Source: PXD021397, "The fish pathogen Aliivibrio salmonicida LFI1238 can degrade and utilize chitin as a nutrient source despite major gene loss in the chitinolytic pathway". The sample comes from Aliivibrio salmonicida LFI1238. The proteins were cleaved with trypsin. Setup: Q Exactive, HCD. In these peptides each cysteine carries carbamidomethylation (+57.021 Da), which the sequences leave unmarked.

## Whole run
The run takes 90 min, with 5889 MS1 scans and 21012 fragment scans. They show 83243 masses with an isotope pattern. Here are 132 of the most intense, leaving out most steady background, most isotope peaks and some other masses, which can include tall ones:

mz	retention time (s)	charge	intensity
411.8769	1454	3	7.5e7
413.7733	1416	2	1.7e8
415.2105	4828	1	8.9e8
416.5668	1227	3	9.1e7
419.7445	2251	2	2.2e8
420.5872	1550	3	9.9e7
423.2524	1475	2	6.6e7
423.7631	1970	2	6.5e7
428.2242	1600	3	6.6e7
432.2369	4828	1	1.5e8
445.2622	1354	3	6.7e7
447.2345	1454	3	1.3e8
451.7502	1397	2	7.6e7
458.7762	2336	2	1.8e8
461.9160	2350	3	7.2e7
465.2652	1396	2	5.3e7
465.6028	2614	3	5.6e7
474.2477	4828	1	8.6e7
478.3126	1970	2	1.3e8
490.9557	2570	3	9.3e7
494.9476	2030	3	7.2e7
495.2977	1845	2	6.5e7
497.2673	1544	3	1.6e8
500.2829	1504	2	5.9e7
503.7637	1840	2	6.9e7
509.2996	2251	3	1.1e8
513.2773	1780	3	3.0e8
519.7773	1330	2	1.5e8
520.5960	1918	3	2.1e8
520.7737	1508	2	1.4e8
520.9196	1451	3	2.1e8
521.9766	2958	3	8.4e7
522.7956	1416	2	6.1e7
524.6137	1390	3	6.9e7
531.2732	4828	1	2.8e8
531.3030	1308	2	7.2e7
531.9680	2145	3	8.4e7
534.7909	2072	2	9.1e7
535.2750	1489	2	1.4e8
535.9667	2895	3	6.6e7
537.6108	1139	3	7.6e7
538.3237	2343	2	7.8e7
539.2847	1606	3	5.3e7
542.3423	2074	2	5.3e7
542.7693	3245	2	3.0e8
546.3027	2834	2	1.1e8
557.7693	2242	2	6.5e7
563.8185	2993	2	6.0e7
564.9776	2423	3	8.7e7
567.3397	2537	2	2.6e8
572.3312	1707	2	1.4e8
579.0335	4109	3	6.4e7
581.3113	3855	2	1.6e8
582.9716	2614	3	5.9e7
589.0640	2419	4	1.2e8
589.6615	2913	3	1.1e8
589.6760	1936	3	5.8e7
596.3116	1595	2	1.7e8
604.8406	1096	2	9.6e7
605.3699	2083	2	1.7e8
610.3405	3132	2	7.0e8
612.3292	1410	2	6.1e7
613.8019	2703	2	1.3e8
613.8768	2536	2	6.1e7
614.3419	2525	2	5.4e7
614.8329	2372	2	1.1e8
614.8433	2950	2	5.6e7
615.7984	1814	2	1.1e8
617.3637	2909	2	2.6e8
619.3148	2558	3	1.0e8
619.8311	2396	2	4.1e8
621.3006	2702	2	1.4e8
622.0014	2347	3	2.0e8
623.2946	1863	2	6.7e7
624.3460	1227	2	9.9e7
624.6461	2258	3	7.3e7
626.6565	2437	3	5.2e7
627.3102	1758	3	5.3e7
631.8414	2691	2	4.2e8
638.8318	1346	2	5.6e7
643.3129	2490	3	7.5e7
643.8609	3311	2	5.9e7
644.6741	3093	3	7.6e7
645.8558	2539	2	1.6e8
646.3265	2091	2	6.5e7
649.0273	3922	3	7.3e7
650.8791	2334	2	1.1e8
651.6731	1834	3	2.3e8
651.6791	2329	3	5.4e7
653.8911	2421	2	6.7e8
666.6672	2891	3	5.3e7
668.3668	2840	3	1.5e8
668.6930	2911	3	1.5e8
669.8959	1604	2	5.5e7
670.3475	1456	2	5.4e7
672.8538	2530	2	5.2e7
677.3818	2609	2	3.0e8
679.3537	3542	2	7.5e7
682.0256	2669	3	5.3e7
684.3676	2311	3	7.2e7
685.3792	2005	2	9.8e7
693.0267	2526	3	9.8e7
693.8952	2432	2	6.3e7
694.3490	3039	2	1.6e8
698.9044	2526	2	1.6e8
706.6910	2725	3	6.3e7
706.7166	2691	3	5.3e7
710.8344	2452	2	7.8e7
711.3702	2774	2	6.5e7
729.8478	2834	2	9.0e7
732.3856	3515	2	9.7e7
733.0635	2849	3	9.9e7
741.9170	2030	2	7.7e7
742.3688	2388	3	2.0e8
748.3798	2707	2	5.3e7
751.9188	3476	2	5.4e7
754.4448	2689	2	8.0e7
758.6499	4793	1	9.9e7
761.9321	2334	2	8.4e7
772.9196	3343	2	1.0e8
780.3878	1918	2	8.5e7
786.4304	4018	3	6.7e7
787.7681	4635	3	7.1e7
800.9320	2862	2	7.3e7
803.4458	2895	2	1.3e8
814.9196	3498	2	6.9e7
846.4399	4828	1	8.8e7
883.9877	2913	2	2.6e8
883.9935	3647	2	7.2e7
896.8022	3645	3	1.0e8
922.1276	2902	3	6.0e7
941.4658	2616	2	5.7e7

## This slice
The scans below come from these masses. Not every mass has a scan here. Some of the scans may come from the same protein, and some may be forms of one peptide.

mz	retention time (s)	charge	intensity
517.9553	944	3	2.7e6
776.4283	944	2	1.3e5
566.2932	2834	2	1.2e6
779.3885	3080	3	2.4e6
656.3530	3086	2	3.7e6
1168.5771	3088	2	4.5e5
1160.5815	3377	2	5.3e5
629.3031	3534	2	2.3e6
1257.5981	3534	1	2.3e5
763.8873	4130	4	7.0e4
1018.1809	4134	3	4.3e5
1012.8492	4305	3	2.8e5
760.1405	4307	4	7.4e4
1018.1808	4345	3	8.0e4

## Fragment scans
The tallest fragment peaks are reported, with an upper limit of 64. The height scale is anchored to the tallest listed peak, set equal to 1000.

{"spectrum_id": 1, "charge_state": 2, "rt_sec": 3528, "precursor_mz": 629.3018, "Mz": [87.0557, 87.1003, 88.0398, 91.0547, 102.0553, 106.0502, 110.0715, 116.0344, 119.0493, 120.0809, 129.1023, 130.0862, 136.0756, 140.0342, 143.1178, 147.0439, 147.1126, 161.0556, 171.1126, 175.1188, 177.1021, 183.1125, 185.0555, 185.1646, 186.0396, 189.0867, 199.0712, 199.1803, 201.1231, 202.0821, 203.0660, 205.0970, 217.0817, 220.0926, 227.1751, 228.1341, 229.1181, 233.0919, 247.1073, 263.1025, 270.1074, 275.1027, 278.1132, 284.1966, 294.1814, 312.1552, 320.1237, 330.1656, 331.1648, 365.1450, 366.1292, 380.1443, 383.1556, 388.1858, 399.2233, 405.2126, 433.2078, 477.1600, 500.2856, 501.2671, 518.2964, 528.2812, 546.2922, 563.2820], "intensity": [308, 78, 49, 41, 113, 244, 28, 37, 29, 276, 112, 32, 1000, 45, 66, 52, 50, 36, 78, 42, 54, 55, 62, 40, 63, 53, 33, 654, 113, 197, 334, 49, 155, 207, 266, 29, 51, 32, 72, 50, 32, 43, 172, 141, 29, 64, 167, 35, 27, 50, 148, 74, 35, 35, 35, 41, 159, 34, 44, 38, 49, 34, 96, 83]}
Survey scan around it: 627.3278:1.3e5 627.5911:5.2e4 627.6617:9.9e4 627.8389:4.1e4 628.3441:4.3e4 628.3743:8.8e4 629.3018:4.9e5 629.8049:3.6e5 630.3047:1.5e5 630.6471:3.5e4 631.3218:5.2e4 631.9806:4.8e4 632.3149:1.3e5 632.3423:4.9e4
Best match: LLGFDISEYNS
Reliability: almost certain, 99%
Alternatives: none close
From: Catalase (catA, Q3LSM1)
Assigned peaks: 87.0557 -> immonium N | 88.0398 -> y1-H2O | 102.0553 -> immonium E | 106.0502 -> y1 | 120.0809 -> immonium F | 136.0756 -> immonium Y | 143.1178 -> LG-CO internal | 171.1126 -> LG internal | 177.1021 -> GF-CO internal | 183.1125 -> IS-H2O internal | 189.0867 -> SE-CO internal | 199.0712 -> SE-H2O internal | 199.1803 -> a2 | 201.1231 -> IS internal | 202.0821 -> y2-H2O | 203.0660 -> y2-NH3 | 205.0970 -> GF internal | 217.0817 -> SE internal | 220.0926 -> y2 | 227.1751 -> b2 | 229.1181 -> DI internal | 263.1025 -> FD internal | 278.1132 -> YN internal | 284.1966 -> b3 | 312.1552 -> ISE-H2O internal | 320.1237 -> GFD internal | 330.1656 -> ISE internal | 365.1450 -> y3-H2O | 366.1292 -> y3-NH3 | 380.1443 -> SEY internal | 383.1556 -> y3 | 433.2078 -> LGFD internal | 518.2964 -> a5 | 528.2812 -> b5-H2O | 546.2922 -> b5

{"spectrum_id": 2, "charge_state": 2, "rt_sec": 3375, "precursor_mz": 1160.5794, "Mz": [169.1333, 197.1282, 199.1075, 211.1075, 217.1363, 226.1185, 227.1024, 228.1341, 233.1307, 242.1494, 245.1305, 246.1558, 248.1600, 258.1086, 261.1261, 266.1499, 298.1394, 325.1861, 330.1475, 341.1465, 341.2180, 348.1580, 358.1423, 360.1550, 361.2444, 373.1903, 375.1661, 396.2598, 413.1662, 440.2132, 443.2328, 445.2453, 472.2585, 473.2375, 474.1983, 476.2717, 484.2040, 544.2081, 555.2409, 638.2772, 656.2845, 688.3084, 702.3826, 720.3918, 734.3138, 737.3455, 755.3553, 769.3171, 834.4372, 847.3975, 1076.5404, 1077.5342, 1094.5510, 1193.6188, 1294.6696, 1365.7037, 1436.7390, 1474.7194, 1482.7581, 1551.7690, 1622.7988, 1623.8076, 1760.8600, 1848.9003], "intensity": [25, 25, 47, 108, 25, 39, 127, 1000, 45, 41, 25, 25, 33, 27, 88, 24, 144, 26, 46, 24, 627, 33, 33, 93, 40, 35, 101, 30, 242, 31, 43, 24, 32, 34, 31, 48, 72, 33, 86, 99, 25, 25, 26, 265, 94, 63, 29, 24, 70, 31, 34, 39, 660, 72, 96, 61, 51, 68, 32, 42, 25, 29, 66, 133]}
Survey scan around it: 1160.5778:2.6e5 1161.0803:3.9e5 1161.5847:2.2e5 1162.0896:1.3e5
Best match: VQIMPEADAATVPYNPFDLTK
Reliability: almost certain, 99%
Alternatives: none close
From: Catalase (catA, Q3LSM1)
Assigned peaks: 169.1333 -> VP-CO internal | 197.1282 -> VP internal | 199.1075 -> PE-CO internal | 211.1075 -> b2-NH3 | 217.1363 -> IM-CO internal | 227.1024 -> PE internal | 228.1341 -> b2 | 242.1494 -> QI internal | 245.1305 -> IM internal | 248.1600 -> y2 | 258.1086 -> ADA internal | 298.1394 -> PEA internal | 341.2180 -> b3 | 358.1423 -> MPE internal | 360.1550 -> PFD internal | 361.2444 -> y3 | 373.1903 -> QIM internal | 375.1661 -> PYN internal | 413.1662 -> PEAD internal | 472.2585 -> b4 | 473.2375 -> PFDL internal | 474.1983 -> NPFD internal | 476.2717 -> y4 | 484.2040 -> PEADA internal | 555.2409 -> PEADAA internal | 702.3826 -> y6-H2O | 720.3918 -> y6 | 734.3138 -> PYNPFD internal | 834.4372 -> y7 | 1076.5404 -> y9-H2O | 1077.5342 -> y9-NH3 | 1094.5510 -> y9 | 1193.6188 -> y10 | 1294.6696 -> y11 | 1365.7037 -> y12 | 1436.7390 -> y13 | 1551.7690 -> y14 | 1622.7988 -> y15 | 1623.8076 -> y15 isotope | 1848.9003 -> y17

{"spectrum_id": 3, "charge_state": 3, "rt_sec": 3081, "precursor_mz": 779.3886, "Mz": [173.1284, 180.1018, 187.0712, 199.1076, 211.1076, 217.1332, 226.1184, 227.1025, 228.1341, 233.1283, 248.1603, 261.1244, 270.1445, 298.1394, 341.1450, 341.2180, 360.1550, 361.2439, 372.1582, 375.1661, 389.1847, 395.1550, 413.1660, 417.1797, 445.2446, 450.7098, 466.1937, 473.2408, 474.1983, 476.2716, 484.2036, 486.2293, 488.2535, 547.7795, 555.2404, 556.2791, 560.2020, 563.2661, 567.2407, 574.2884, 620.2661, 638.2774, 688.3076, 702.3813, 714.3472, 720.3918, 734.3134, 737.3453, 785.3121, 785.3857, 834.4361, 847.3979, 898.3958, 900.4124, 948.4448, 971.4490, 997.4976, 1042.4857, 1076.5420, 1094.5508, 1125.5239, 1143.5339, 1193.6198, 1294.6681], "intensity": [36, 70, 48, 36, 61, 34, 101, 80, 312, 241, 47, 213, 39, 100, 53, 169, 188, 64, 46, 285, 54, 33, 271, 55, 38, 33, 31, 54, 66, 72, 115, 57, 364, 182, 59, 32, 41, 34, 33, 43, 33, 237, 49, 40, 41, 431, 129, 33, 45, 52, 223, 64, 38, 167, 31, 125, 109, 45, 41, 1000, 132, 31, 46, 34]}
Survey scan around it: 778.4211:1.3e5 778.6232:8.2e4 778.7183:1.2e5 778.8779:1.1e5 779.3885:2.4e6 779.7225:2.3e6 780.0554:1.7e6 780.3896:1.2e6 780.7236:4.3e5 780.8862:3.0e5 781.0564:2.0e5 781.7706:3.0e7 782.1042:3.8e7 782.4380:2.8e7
Relative to scan 2, this peptide measures about 16.00 Da heavier. The peaks in common include scan 2's y2, y3, y4, y6, y7, y9, y10 and y11. Shifted by that mass: scan 2's b4 to 488.2535.
Best match: VQIM(+15.99)PEADAATVPYNPFDLTK
Reliability: almost certain, 99%
Alternatives: none close
From: Catalase (catA, Q3LSM1)
Assigned peaks: 187.0712 -> AD internal | 199.1076 -> PE-CO internal | 211.1076 -> b2-NH3 | 227.1025 -> PE internal | 228.1341 -> b2 | 248.1603 -> y2 | 261.1244 -> IM(+15.99) internal | 298.1394 -> PEA internal | 341.2180 -> b3 | 360.1550 -> PFD internal | 361.2439 -> y3 | 375.1661 -> PYN internal | 389.1847 -> QIM(+15.99) internal | 413.1660 -> PEAD internal | 473.2408 -> PFDL internal | 474.1983 -> NPFD internal | 476.2716 -> y4 | 484.2036 -> PEADA internal | 488.2535 -> b4 | 547.7795 -> y9 2+ | 555.2404 -> PEADAA internal | 574.2884 -> PFDLT internal | 702.3813 -> y6-H2O | 714.3472 -> b6 | 720.3918 -> y6 | 734.3134 -> PYNPFD internal | 785.3857 -> b7 | 834.4361 -> y7 | 900.4124 -> b8 | 971.4490 -> b9 | 997.4976 -> y8 | 1042.4857 -> b10 | 1076.5420 -> y9-H2O | 1094.5508 -> y9 | 1125.5239 -> b11-H2O | 1143.5339 -> b11 | 1193.6198 -> y10 | 1294.6681 -> y11

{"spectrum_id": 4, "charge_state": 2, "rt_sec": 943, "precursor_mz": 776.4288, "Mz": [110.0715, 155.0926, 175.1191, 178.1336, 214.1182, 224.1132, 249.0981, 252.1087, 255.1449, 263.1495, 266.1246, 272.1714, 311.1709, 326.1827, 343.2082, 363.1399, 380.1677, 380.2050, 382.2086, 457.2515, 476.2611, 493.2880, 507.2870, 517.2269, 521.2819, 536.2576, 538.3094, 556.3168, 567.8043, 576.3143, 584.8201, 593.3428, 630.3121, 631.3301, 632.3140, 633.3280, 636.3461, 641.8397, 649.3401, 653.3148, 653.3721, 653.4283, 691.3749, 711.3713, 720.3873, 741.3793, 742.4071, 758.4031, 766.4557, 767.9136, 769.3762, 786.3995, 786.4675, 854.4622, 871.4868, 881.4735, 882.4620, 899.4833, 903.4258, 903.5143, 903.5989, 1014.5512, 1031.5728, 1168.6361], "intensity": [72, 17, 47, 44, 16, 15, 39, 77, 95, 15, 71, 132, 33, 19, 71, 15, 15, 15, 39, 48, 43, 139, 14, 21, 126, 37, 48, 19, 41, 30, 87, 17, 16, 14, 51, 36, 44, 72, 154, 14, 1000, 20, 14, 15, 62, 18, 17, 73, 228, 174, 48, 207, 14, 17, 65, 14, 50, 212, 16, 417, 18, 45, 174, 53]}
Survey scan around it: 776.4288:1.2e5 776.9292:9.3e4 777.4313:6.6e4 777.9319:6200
Best match: LGVNHQHIPVNAPR
Reliability: almost certain, 99%
Alternatives: none close
From: Catalase (catA, Q3LSM1)
Assigned peaks: 110.0715 -> immonium H | 175.1191 -> y1 | 214.1182 -> VN internal | 224.1132 -> NH-CO internal | 252.1087 -> NH internal | 255.1449 -> y2-NH3 | 266.1246 -> HQ internal | 272.1714 -> y2 | 311.1709 -> PVN internal | 326.1827 -> y3-NH3 | 343.2082 -> y3 | 380.1677 -> NHQ internal | 382.2086 -> PVNA internal | 457.2515 -> y4 | 476.2611 -> QHIP internal | 493.2880 -> a5 | 517.2269 -> NHQH internal | 521.2819 -> b5 | 556.3168 -> y5 | 584.8201 -> y10 2+ | 631.3301 -> b6-H2O | 632.3140 -> b6-NH3 | 633.3280 -> y11-NH3 2+ | 636.3461 -> y6-NH3 | 641.8397 -> y11 2+ | 649.3401 -> b6 | 653.3721 -> y6 | 691.3749 -> y12 2+ | 711.3713 -> y13-NH3 2+ | 758.4031 -> a7 | 766.4557 -> y7 | 767.9136 -> p-NH3 2+ | 769.3762 -> b7-NH3 | 786.3995 -> b7 | 871.4868 -> a8 | 881.4735 -> b8-H2O | 882.4620 -> b8-NH3 | 899.4833 -> b8 | 903.5143 -> y8 | 1014.5512 -> y9-NH3 | 1031.5728 -> y9 | 1168.6361 -> y10

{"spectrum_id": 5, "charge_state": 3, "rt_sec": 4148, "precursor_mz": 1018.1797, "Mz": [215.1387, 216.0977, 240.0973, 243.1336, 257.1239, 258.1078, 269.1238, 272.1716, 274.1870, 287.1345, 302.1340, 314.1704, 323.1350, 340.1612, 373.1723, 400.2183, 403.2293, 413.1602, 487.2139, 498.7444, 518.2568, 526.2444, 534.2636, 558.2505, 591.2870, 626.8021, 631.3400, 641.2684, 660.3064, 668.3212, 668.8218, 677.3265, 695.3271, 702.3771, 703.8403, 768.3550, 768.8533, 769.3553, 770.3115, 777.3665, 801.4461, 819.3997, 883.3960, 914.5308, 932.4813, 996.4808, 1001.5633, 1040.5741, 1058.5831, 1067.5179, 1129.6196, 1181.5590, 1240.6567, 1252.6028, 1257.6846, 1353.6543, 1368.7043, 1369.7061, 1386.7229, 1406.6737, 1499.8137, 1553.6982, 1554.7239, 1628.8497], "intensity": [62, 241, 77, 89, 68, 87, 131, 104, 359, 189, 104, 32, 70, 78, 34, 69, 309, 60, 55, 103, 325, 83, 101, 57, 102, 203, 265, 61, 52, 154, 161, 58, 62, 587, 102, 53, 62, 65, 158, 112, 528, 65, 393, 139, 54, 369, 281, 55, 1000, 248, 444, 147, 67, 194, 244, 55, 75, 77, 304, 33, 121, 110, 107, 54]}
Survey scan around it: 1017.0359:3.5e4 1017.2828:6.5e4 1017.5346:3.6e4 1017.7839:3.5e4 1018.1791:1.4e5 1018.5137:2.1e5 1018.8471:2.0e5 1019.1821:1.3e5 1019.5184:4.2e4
Best match: M(+15.99)QHLDEIIANATAEIEQAGSLVALDEVR
Reliability: almost certain, 99%
Alternatives: none close
From: Phenylalanine--tRNA ligase alpha subunit (pheS, B6EN08)
Assigned peaks: 215.1387 -> EI-CO internal | 216.0977 -> AGS internal | 240.0973 -> EQ-H2O internal | 243.1336 -> EI internal | 257.1239 -> ANA internal | 258.1078 -> EQ internal | 269.1238 -> NAT-H2O internal | 274.1870 -> y2 | 287.1345 -> NAT internal | 302.1340 -> TAE internal | 314.1704 -> AEI internal | 373.1723 -> ATAE internal | 403.2293 -> y3 | 413.1602 -> b3 | 498.7444 -> b8 2+ | 518.2568 -> y4 | 526.2444 -> b4 | 534.2636 -> b9 2+ | 591.2870 -> b10 2+ | 626.8021 -> b11 2+ | 631.3400 -> y5 | 641.2684 -> b5 | 668.3212 -> b12-H2O 2+ | 668.8218 -> b12-H2O 2+ isotope | 677.3265 -> b12 2+ | 702.3771 -> y6 | 703.8403 -> b13-H2O 2+ | 768.3550 -> b14-H2O 2+ | 768.8533 -> b14-NH3 2+ | 769.3553 -> b14-NH3 2+ isotope | 770.3115 -> b6 | 777.3665 -> b14 2+ | 801.4461 -> y7 | 819.3997 -> b7-CH4SO | 883.3960 -> b7 | 914.5308 -> y8 | 932.4813 -> b8-CH4SO | 996.4808 -> b8 | 1001.5633 -> y9 | 1040.5741 -> y10-H2O | 1058.5831 -> y10 | 1067.5179 -> b9 | 1129.6196 -> y11 | 1181.5590 -> b10 | 1240.6567 -> y12-NH3 | 1252.6028 -> b11 | 1257.6846 -> y12 | 1353.6543 -> b12 | 1368.7043 -> y13-H2O | 1369.7061 -> y13-NH3 | 1386.7229 -> y13 | 1406.6737 -> b13-H2O | 1499.8137 -> y14 | 1628.8497 -> y15

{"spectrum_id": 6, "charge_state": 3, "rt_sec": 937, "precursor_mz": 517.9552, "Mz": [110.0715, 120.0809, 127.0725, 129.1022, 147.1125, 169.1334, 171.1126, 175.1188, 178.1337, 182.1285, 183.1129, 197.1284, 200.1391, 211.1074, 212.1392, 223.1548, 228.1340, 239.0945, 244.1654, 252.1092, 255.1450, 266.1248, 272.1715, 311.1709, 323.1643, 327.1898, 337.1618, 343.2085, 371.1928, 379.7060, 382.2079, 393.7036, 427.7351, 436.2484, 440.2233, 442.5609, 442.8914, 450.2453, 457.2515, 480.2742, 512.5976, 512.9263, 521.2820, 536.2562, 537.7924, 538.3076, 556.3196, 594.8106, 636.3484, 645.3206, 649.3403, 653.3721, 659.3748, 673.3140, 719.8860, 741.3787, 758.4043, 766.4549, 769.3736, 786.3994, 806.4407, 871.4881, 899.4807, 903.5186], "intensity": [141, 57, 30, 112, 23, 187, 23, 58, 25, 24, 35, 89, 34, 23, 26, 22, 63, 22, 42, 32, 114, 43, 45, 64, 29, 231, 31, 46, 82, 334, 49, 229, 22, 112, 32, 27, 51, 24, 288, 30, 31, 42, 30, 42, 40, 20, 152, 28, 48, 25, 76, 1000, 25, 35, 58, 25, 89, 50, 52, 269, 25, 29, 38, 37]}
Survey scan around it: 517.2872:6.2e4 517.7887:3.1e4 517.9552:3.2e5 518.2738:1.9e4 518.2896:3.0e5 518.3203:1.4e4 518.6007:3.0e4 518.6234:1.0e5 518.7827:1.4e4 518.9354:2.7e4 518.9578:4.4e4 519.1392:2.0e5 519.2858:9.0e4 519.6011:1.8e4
The same neutral mass as scan 4, at another charge and at about the same time. The peaks in common include that scan's y1, y2, y3, y4, y5, y6, y7 and y8.
Best match: LGVNHQHIPVNAPR
Reliability: almost certain, 99%
Alternatives: none close
From: Catalase (catA, Q3LSM1)
Assigned peaks: 110.0715 -> immonium H | 169.1334 -> PV-CO internal | 171.1126 -> b2 | 175.1188 -> y1 | 197.1284 -> PV internal | 252.1092 -> NH internal | 255.1450 -> y2-NH3 | 266.1248 -> HQ internal | 272.1715 -> y2 | 311.1709 -> PVN internal | 327.1898 -> y6 2+ | 343.2085 -> y3 | 382.2079 -> PVNA internal | 393.7036 -> b7 2+ | 440.2233 -> y4-NH3 | 450.2453 -> b8 2+ | 457.2515 -> y4 | 521.2820 -> b5 | 556.3196 -> y5 | 636.3484 -> y6-NH3 | 649.3403 -> b6 | 653.3721 -> y6 | 719.8860 -> y13 2+ | 758.4043 -> a7 | 766.4549 -> y7 | 769.3736 -> b7-NH3 | 786.3994 -> b7 | 871.4881 -> a8 | 899.4807 -> b8 | 903.5186 -> y8

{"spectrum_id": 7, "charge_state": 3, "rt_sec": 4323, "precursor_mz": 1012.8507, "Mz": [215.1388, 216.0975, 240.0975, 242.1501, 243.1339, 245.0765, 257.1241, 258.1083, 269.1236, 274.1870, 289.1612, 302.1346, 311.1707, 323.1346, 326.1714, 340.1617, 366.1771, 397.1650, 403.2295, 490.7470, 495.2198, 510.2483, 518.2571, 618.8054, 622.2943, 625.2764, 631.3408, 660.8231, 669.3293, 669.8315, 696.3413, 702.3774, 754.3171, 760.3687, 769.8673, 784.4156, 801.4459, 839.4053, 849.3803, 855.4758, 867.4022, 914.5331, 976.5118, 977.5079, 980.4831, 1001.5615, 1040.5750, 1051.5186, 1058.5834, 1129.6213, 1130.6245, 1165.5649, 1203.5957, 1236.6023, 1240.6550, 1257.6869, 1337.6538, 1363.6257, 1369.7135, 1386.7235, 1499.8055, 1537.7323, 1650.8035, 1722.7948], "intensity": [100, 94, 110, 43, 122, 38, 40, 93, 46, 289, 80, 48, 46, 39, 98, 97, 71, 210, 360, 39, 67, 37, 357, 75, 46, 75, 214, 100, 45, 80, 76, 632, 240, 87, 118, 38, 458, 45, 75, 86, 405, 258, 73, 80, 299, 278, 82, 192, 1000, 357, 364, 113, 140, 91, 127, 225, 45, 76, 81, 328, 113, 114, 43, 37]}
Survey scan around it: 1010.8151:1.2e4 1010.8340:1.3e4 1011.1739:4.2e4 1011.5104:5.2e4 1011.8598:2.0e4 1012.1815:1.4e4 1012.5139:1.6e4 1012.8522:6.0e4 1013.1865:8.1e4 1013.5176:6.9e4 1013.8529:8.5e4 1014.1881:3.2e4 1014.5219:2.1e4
Relative to scan 5, the neutral mass is about 15.99 Da lighter. The peaks in common include that scan's y7, y8, y9, y10, y11, y12, y13 and y14. Moved by the same mass: that scan's b3 to 397.1650, b4 to 510.2483, b5 to 625.2764, b6 to 754.3171, b7 to 867.4022.
Best match: MQHLDEIIANATAEIEQAGSLVALDEVR
Reliability: almost certain, 99%
Alternatives: none close
From: Phenylalanine--tRNA ligase alpha subunit (pheS, B6EN08)
Assigned peaks: 215.1388 -> EI-CO internal | 216.0975 -> AGS internal | 240.0975 -> EQ-H2O internal | 243.1339 -> EI internal | 245.0765 -> DE internal | 257.1241 -> ANA internal | 258.1083 -> EQ internal | 274.1870 -> y2 | 302.1346 -> TAE internal | 366.1771 -> HLD internal | 397.1650 -> b3 | 403.2295 -> y3 | 490.7470 -> b8 2+ | 495.2198 -> HLDE internal | 510.2483 -> b4 | 518.2571 -> y4 | 618.8054 -> b11 2+ | 625.2764 -> b5 | 631.3408 -> y5 | 669.3293 -> b12 2+ | 696.3413 -> b13-NH3 2+ | 702.3774 -> y6 | 754.3171 -> b6 | 760.3687 -> b14-H2O 2+ | 784.4156 -> y7-NH3 | 801.4459 -> y7 | 839.4053 -> a7 | 867.4022 -> b7 | 914.5331 -> y8 | 980.4831 -> b8 | 1001.5615 -> y9 | 1040.5750 -> y10-H2O | 1051.5186 -> b9 | 1058.5834 -> y10 | 1129.6213 -> y11 | 1130.6245 -> y11 isotope | 1165.5649 -> b10 | 1203.5957 -> b23 2+ | 1236.6023 -> b11 | 1240.6550 -> y12-NH3 | 1257.6869 -> y12 | 1337.6538 -> b12 | 1386.7235 -> y13 | 1499.8055 -> y14 | 1537.7323 -> b14 | 1650.8035 -> b15

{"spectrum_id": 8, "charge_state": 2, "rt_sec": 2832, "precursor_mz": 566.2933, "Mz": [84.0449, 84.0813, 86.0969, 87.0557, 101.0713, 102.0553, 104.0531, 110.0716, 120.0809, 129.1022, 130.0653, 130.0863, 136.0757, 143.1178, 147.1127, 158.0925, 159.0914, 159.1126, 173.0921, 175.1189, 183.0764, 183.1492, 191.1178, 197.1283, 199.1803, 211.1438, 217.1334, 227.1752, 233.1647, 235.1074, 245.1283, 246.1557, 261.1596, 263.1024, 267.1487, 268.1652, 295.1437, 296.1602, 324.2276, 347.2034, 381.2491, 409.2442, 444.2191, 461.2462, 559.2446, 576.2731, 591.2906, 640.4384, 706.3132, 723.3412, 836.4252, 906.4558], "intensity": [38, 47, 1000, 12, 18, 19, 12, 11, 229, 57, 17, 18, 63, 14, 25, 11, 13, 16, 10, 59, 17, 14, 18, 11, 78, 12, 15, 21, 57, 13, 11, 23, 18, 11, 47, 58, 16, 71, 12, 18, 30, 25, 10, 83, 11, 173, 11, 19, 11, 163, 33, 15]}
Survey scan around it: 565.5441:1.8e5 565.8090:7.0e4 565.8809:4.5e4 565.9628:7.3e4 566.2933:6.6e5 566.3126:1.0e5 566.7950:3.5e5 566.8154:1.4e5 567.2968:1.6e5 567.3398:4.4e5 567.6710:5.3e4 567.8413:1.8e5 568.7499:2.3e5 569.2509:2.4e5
Best match: (-17.03)-QAILFDNTAR
Reliability: almost certain, 99%
Alternatives: none close
From: Catalase (catA, Q3LSM1)
Assigned peaks: 84.0449 -> a1 | 86.0969 -> immonium L/I | 87.0557 -> immonium N | 101.0713 -> immonium Q | 120.0809 -> immonium F | 158.0925 -> y1-NH3 | 173.0921 -> TA internal | 175.1189 -> y1 | 183.0764 -> b2 | 199.1803 -> IL-CO internal | 227.1752 -> IL internal | 233.1647 -> LF-CO internal | 235.1074 -> FD-CO internal | 246.1557 -> y2 | 261.1596 -> LF internal | 263.1024 -> FD internal | 268.1652 -> a3 | 296.1602 -> b3 | 347.2034 -> y3 | 381.2491 -> a4 | 409.2442 -> b4 | 444.2191 -> y4-NH3 | 461.2462 -> y4 | 559.2446 -> y5-NH3 | 576.2731 -> y5 | 706.3132 -> y6-NH3 | 723.3412 -> y6 | 836.4252 -> y7

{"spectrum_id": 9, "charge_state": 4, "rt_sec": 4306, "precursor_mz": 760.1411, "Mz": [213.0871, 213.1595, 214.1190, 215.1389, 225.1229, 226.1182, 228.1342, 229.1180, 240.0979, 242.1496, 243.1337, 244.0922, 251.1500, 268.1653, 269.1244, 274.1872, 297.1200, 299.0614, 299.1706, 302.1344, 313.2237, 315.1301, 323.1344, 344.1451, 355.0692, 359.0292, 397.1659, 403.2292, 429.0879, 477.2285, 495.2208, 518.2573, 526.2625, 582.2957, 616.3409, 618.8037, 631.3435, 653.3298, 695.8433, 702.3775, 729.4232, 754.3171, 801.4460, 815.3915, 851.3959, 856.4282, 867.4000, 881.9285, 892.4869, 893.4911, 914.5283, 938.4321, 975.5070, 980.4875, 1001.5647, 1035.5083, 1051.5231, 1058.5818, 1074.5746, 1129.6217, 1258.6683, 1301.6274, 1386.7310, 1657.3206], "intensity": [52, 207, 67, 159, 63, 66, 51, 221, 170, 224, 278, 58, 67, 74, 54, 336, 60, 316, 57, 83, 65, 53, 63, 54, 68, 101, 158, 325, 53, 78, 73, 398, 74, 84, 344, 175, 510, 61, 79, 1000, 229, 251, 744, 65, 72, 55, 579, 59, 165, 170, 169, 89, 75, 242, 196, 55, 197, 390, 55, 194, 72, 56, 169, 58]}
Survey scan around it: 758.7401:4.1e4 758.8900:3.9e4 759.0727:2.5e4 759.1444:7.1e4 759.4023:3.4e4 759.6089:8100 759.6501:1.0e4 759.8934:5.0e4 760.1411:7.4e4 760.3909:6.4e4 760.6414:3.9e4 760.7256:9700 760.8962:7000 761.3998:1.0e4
Best match: MQHLDEIIANATAEIEQAGSLVALDEVR with an M+1 precursor
Reliability: almost certain, 98%
Alternatives: none close
From: Phenylalanine--tRNA ligase alpha subunit (pheS, B6EN08)
Assigned peaks: 213.1595 -> LV internal | 215.1389 -> EI-CO internal | 225.1229 -> EI-H2O internal | 229.1180 -> LD internal | 243.1337 -> EI internal | 251.1500 -> HL internal | 274.1872 -> y2 | 299.1706 -> IAN internal | 302.1344 -> TAE internal | 344.1451 -> DEV internal | 397.1659 -> b3 | 403.2292 -> y3 | 495.2208 -> HLDE internal | 518.2573 -> y4 | 526.2625 -> b9 2+ | 618.8037 -> b11 2+ | 631.3435 -> y5 | 695.8433 -> b13-H2O 2+ | 702.3775 -> y6 | 754.3171 -> b6 | 801.4460 -> y7 | 867.4000 -> b7 | 914.5283 -> y8 | 980.4875 -> b8 | 1001.5647 -> y9 | 1051.5231 -> b9 | 1058.5818 -> y10 | 1129.6217 -> y11 | 1386.7310 -> y13

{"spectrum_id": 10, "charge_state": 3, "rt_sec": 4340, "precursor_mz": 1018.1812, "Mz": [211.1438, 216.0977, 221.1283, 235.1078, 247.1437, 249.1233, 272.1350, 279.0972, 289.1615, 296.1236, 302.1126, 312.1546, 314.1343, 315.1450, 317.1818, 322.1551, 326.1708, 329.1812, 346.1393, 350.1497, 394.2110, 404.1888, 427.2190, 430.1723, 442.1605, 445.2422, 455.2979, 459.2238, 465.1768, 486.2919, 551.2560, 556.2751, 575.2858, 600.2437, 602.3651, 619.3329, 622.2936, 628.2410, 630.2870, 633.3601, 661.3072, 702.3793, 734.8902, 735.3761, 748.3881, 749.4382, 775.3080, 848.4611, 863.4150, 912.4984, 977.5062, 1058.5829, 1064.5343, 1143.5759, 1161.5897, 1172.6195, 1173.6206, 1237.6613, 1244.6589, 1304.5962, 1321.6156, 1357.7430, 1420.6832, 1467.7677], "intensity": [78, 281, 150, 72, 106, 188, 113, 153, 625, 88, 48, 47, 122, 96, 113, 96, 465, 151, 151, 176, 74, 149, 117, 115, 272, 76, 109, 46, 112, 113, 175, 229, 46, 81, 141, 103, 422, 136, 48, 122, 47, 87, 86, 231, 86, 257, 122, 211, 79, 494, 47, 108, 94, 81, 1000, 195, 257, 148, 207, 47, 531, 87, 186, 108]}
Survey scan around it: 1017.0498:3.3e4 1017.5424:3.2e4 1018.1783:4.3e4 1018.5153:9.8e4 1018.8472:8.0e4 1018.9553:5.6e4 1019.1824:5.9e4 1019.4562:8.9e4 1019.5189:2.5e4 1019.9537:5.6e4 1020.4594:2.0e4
Best match: M(+15.99)QHLDEIIANATAEIEQAGSLVALDEVR
Reliability: about even, 60%
Alternatives: none close
From: Phenylalanine--tRNA ligase alpha subunit (pheS, B6EN08), if the peptide is right
Assigned peaks: 702.3793 -> y6 | 1058.5829 -> y10
Likely co-fragmented peptide: YDYWFTSLDWQSQIAN [z=2] - 279.0972 -> b2 | 317.1818 -> y3 | 442.1605 -> b3 | 445.2422 -> y4 | 628.2410 -> b4 | 775.3080 -> b5

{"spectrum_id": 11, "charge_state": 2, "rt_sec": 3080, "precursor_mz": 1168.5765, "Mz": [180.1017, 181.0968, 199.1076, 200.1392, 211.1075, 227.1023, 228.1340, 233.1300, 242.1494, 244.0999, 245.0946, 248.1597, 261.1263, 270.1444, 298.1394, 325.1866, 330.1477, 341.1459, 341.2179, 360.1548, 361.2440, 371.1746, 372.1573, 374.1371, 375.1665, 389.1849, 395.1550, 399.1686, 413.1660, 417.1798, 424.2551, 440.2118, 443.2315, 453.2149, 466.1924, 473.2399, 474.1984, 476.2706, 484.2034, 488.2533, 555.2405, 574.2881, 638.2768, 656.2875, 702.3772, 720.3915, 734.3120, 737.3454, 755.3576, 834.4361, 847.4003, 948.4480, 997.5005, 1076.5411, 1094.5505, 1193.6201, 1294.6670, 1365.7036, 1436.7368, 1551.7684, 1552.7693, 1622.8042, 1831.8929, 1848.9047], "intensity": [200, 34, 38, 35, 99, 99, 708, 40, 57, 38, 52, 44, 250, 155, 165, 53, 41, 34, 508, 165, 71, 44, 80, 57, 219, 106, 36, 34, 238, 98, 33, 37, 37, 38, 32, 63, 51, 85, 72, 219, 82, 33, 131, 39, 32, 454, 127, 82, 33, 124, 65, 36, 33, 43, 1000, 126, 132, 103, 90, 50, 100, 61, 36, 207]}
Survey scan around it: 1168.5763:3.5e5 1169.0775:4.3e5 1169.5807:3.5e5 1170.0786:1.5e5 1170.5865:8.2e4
Same neutral mass as scan 3, at another charge and at about the same time. Recurring here: that scan's y3, y4, y6, y7, y8, y9, y10 and y11.
Best match: VQIM(+15.99)PEADAATVPYNPFDLTK
Reliability: almost certain, 99%
Alternatives: none close
From: Catalase (catA, Q3LSM1)
Assigned peaks: 199.1076 -> PE-CO internal | 200.1392 -> a2 | 211.1075 -> b2-NH3 | 227.1023 -> PE internal | 228.1340 -> b2 | 233.1300 -> IM(+15.99)-CO internal | 242.1494 -> QI internal | 245.0946 -> M(+15.99)P internal | 248.1597 -> y2 | 261.1263 -> IM(+15.99) internal | 298.1394 -> PEA internal | 341.2179 -> b3 | 360.1548 -> PFD internal | 361.2440 -> y3 | 374.1371 -> M(+15.99)PE internal | 375.1665 -> PYN internal | 389.1849 -> QIM(+15.99) internal | 413.1660 -> PEAD internal | 424.2551 -> b4-CH4SO | 473.2399 -> PFDL internal | 474.1984 -> NPFD internal | 476.2706 -> y4 | 484.2034 -> PEADA internal | 488.2533 -> b4 | 555.2405 -> PEADAA internal | 574.2881 -> PFDLT internal | 702.3772 -> y6-H2O | 720.3915 -> y6 | 734.3120 -> PYNPFD internal | 834.4361 -> y7 | 997.5005 -> y8 | 1076.5411 -> y9-H2O | 1094.5505 -> y9 | 1193.6201 -> y10 | 1294.6670 -> y11 | 1365.7036 -> y12 | 1436.7368 -> y13 | 1551.7684 -> y14 | 1552.7693 -> b15-CH4SO | 1622.8042 -> y15 | 1848.9047 -> y17

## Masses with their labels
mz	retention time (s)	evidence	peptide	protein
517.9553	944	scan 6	LGVNHQHIPVNAPR	catA
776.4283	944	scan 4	LGVNHQHIPVNAPR	catA
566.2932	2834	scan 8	(-17.03)-QAILFDNTAR	catA
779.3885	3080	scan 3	VQIM(+15.99)PEADAATVPYNPFDLTK	catA
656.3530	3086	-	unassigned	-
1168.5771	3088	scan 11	VQIM(+15.99)PEADAATVPYNPFDLTK	catA
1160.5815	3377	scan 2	VQIMPEADAATVPYNPFDLTK	catA
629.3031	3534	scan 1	LLGFDISEYNS	catA
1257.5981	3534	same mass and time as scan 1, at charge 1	LLGFDISEYNS	catA
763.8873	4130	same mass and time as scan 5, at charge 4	M(+15.99)QHLDEIIANATAEIEQAGSLVALDEVR	pheS
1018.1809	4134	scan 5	M(+15.99)QHLDEIIANATAEIEQAGSLVALDEVR	pheS
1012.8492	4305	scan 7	MQHLDEIIANATAEIEQAGSLVALDEVR	pheS
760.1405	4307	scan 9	MQHLDEIIANATAEIEQAGSLVALDEVR with an M+1 precursor	pheS
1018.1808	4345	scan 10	M(+15.99)QHLDEIIANATAEIEQAGSLVALDEVR (uncertain)	pheS, if the peptide is right

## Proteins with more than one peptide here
- Scans 1, 2, 3, 4, 6, 8 and 11: 4 peptides of Catalase (catA, Q3LSM1). These scans cover residues 259-279, 344-357, 433-442 and 473-483 of its 483 residues.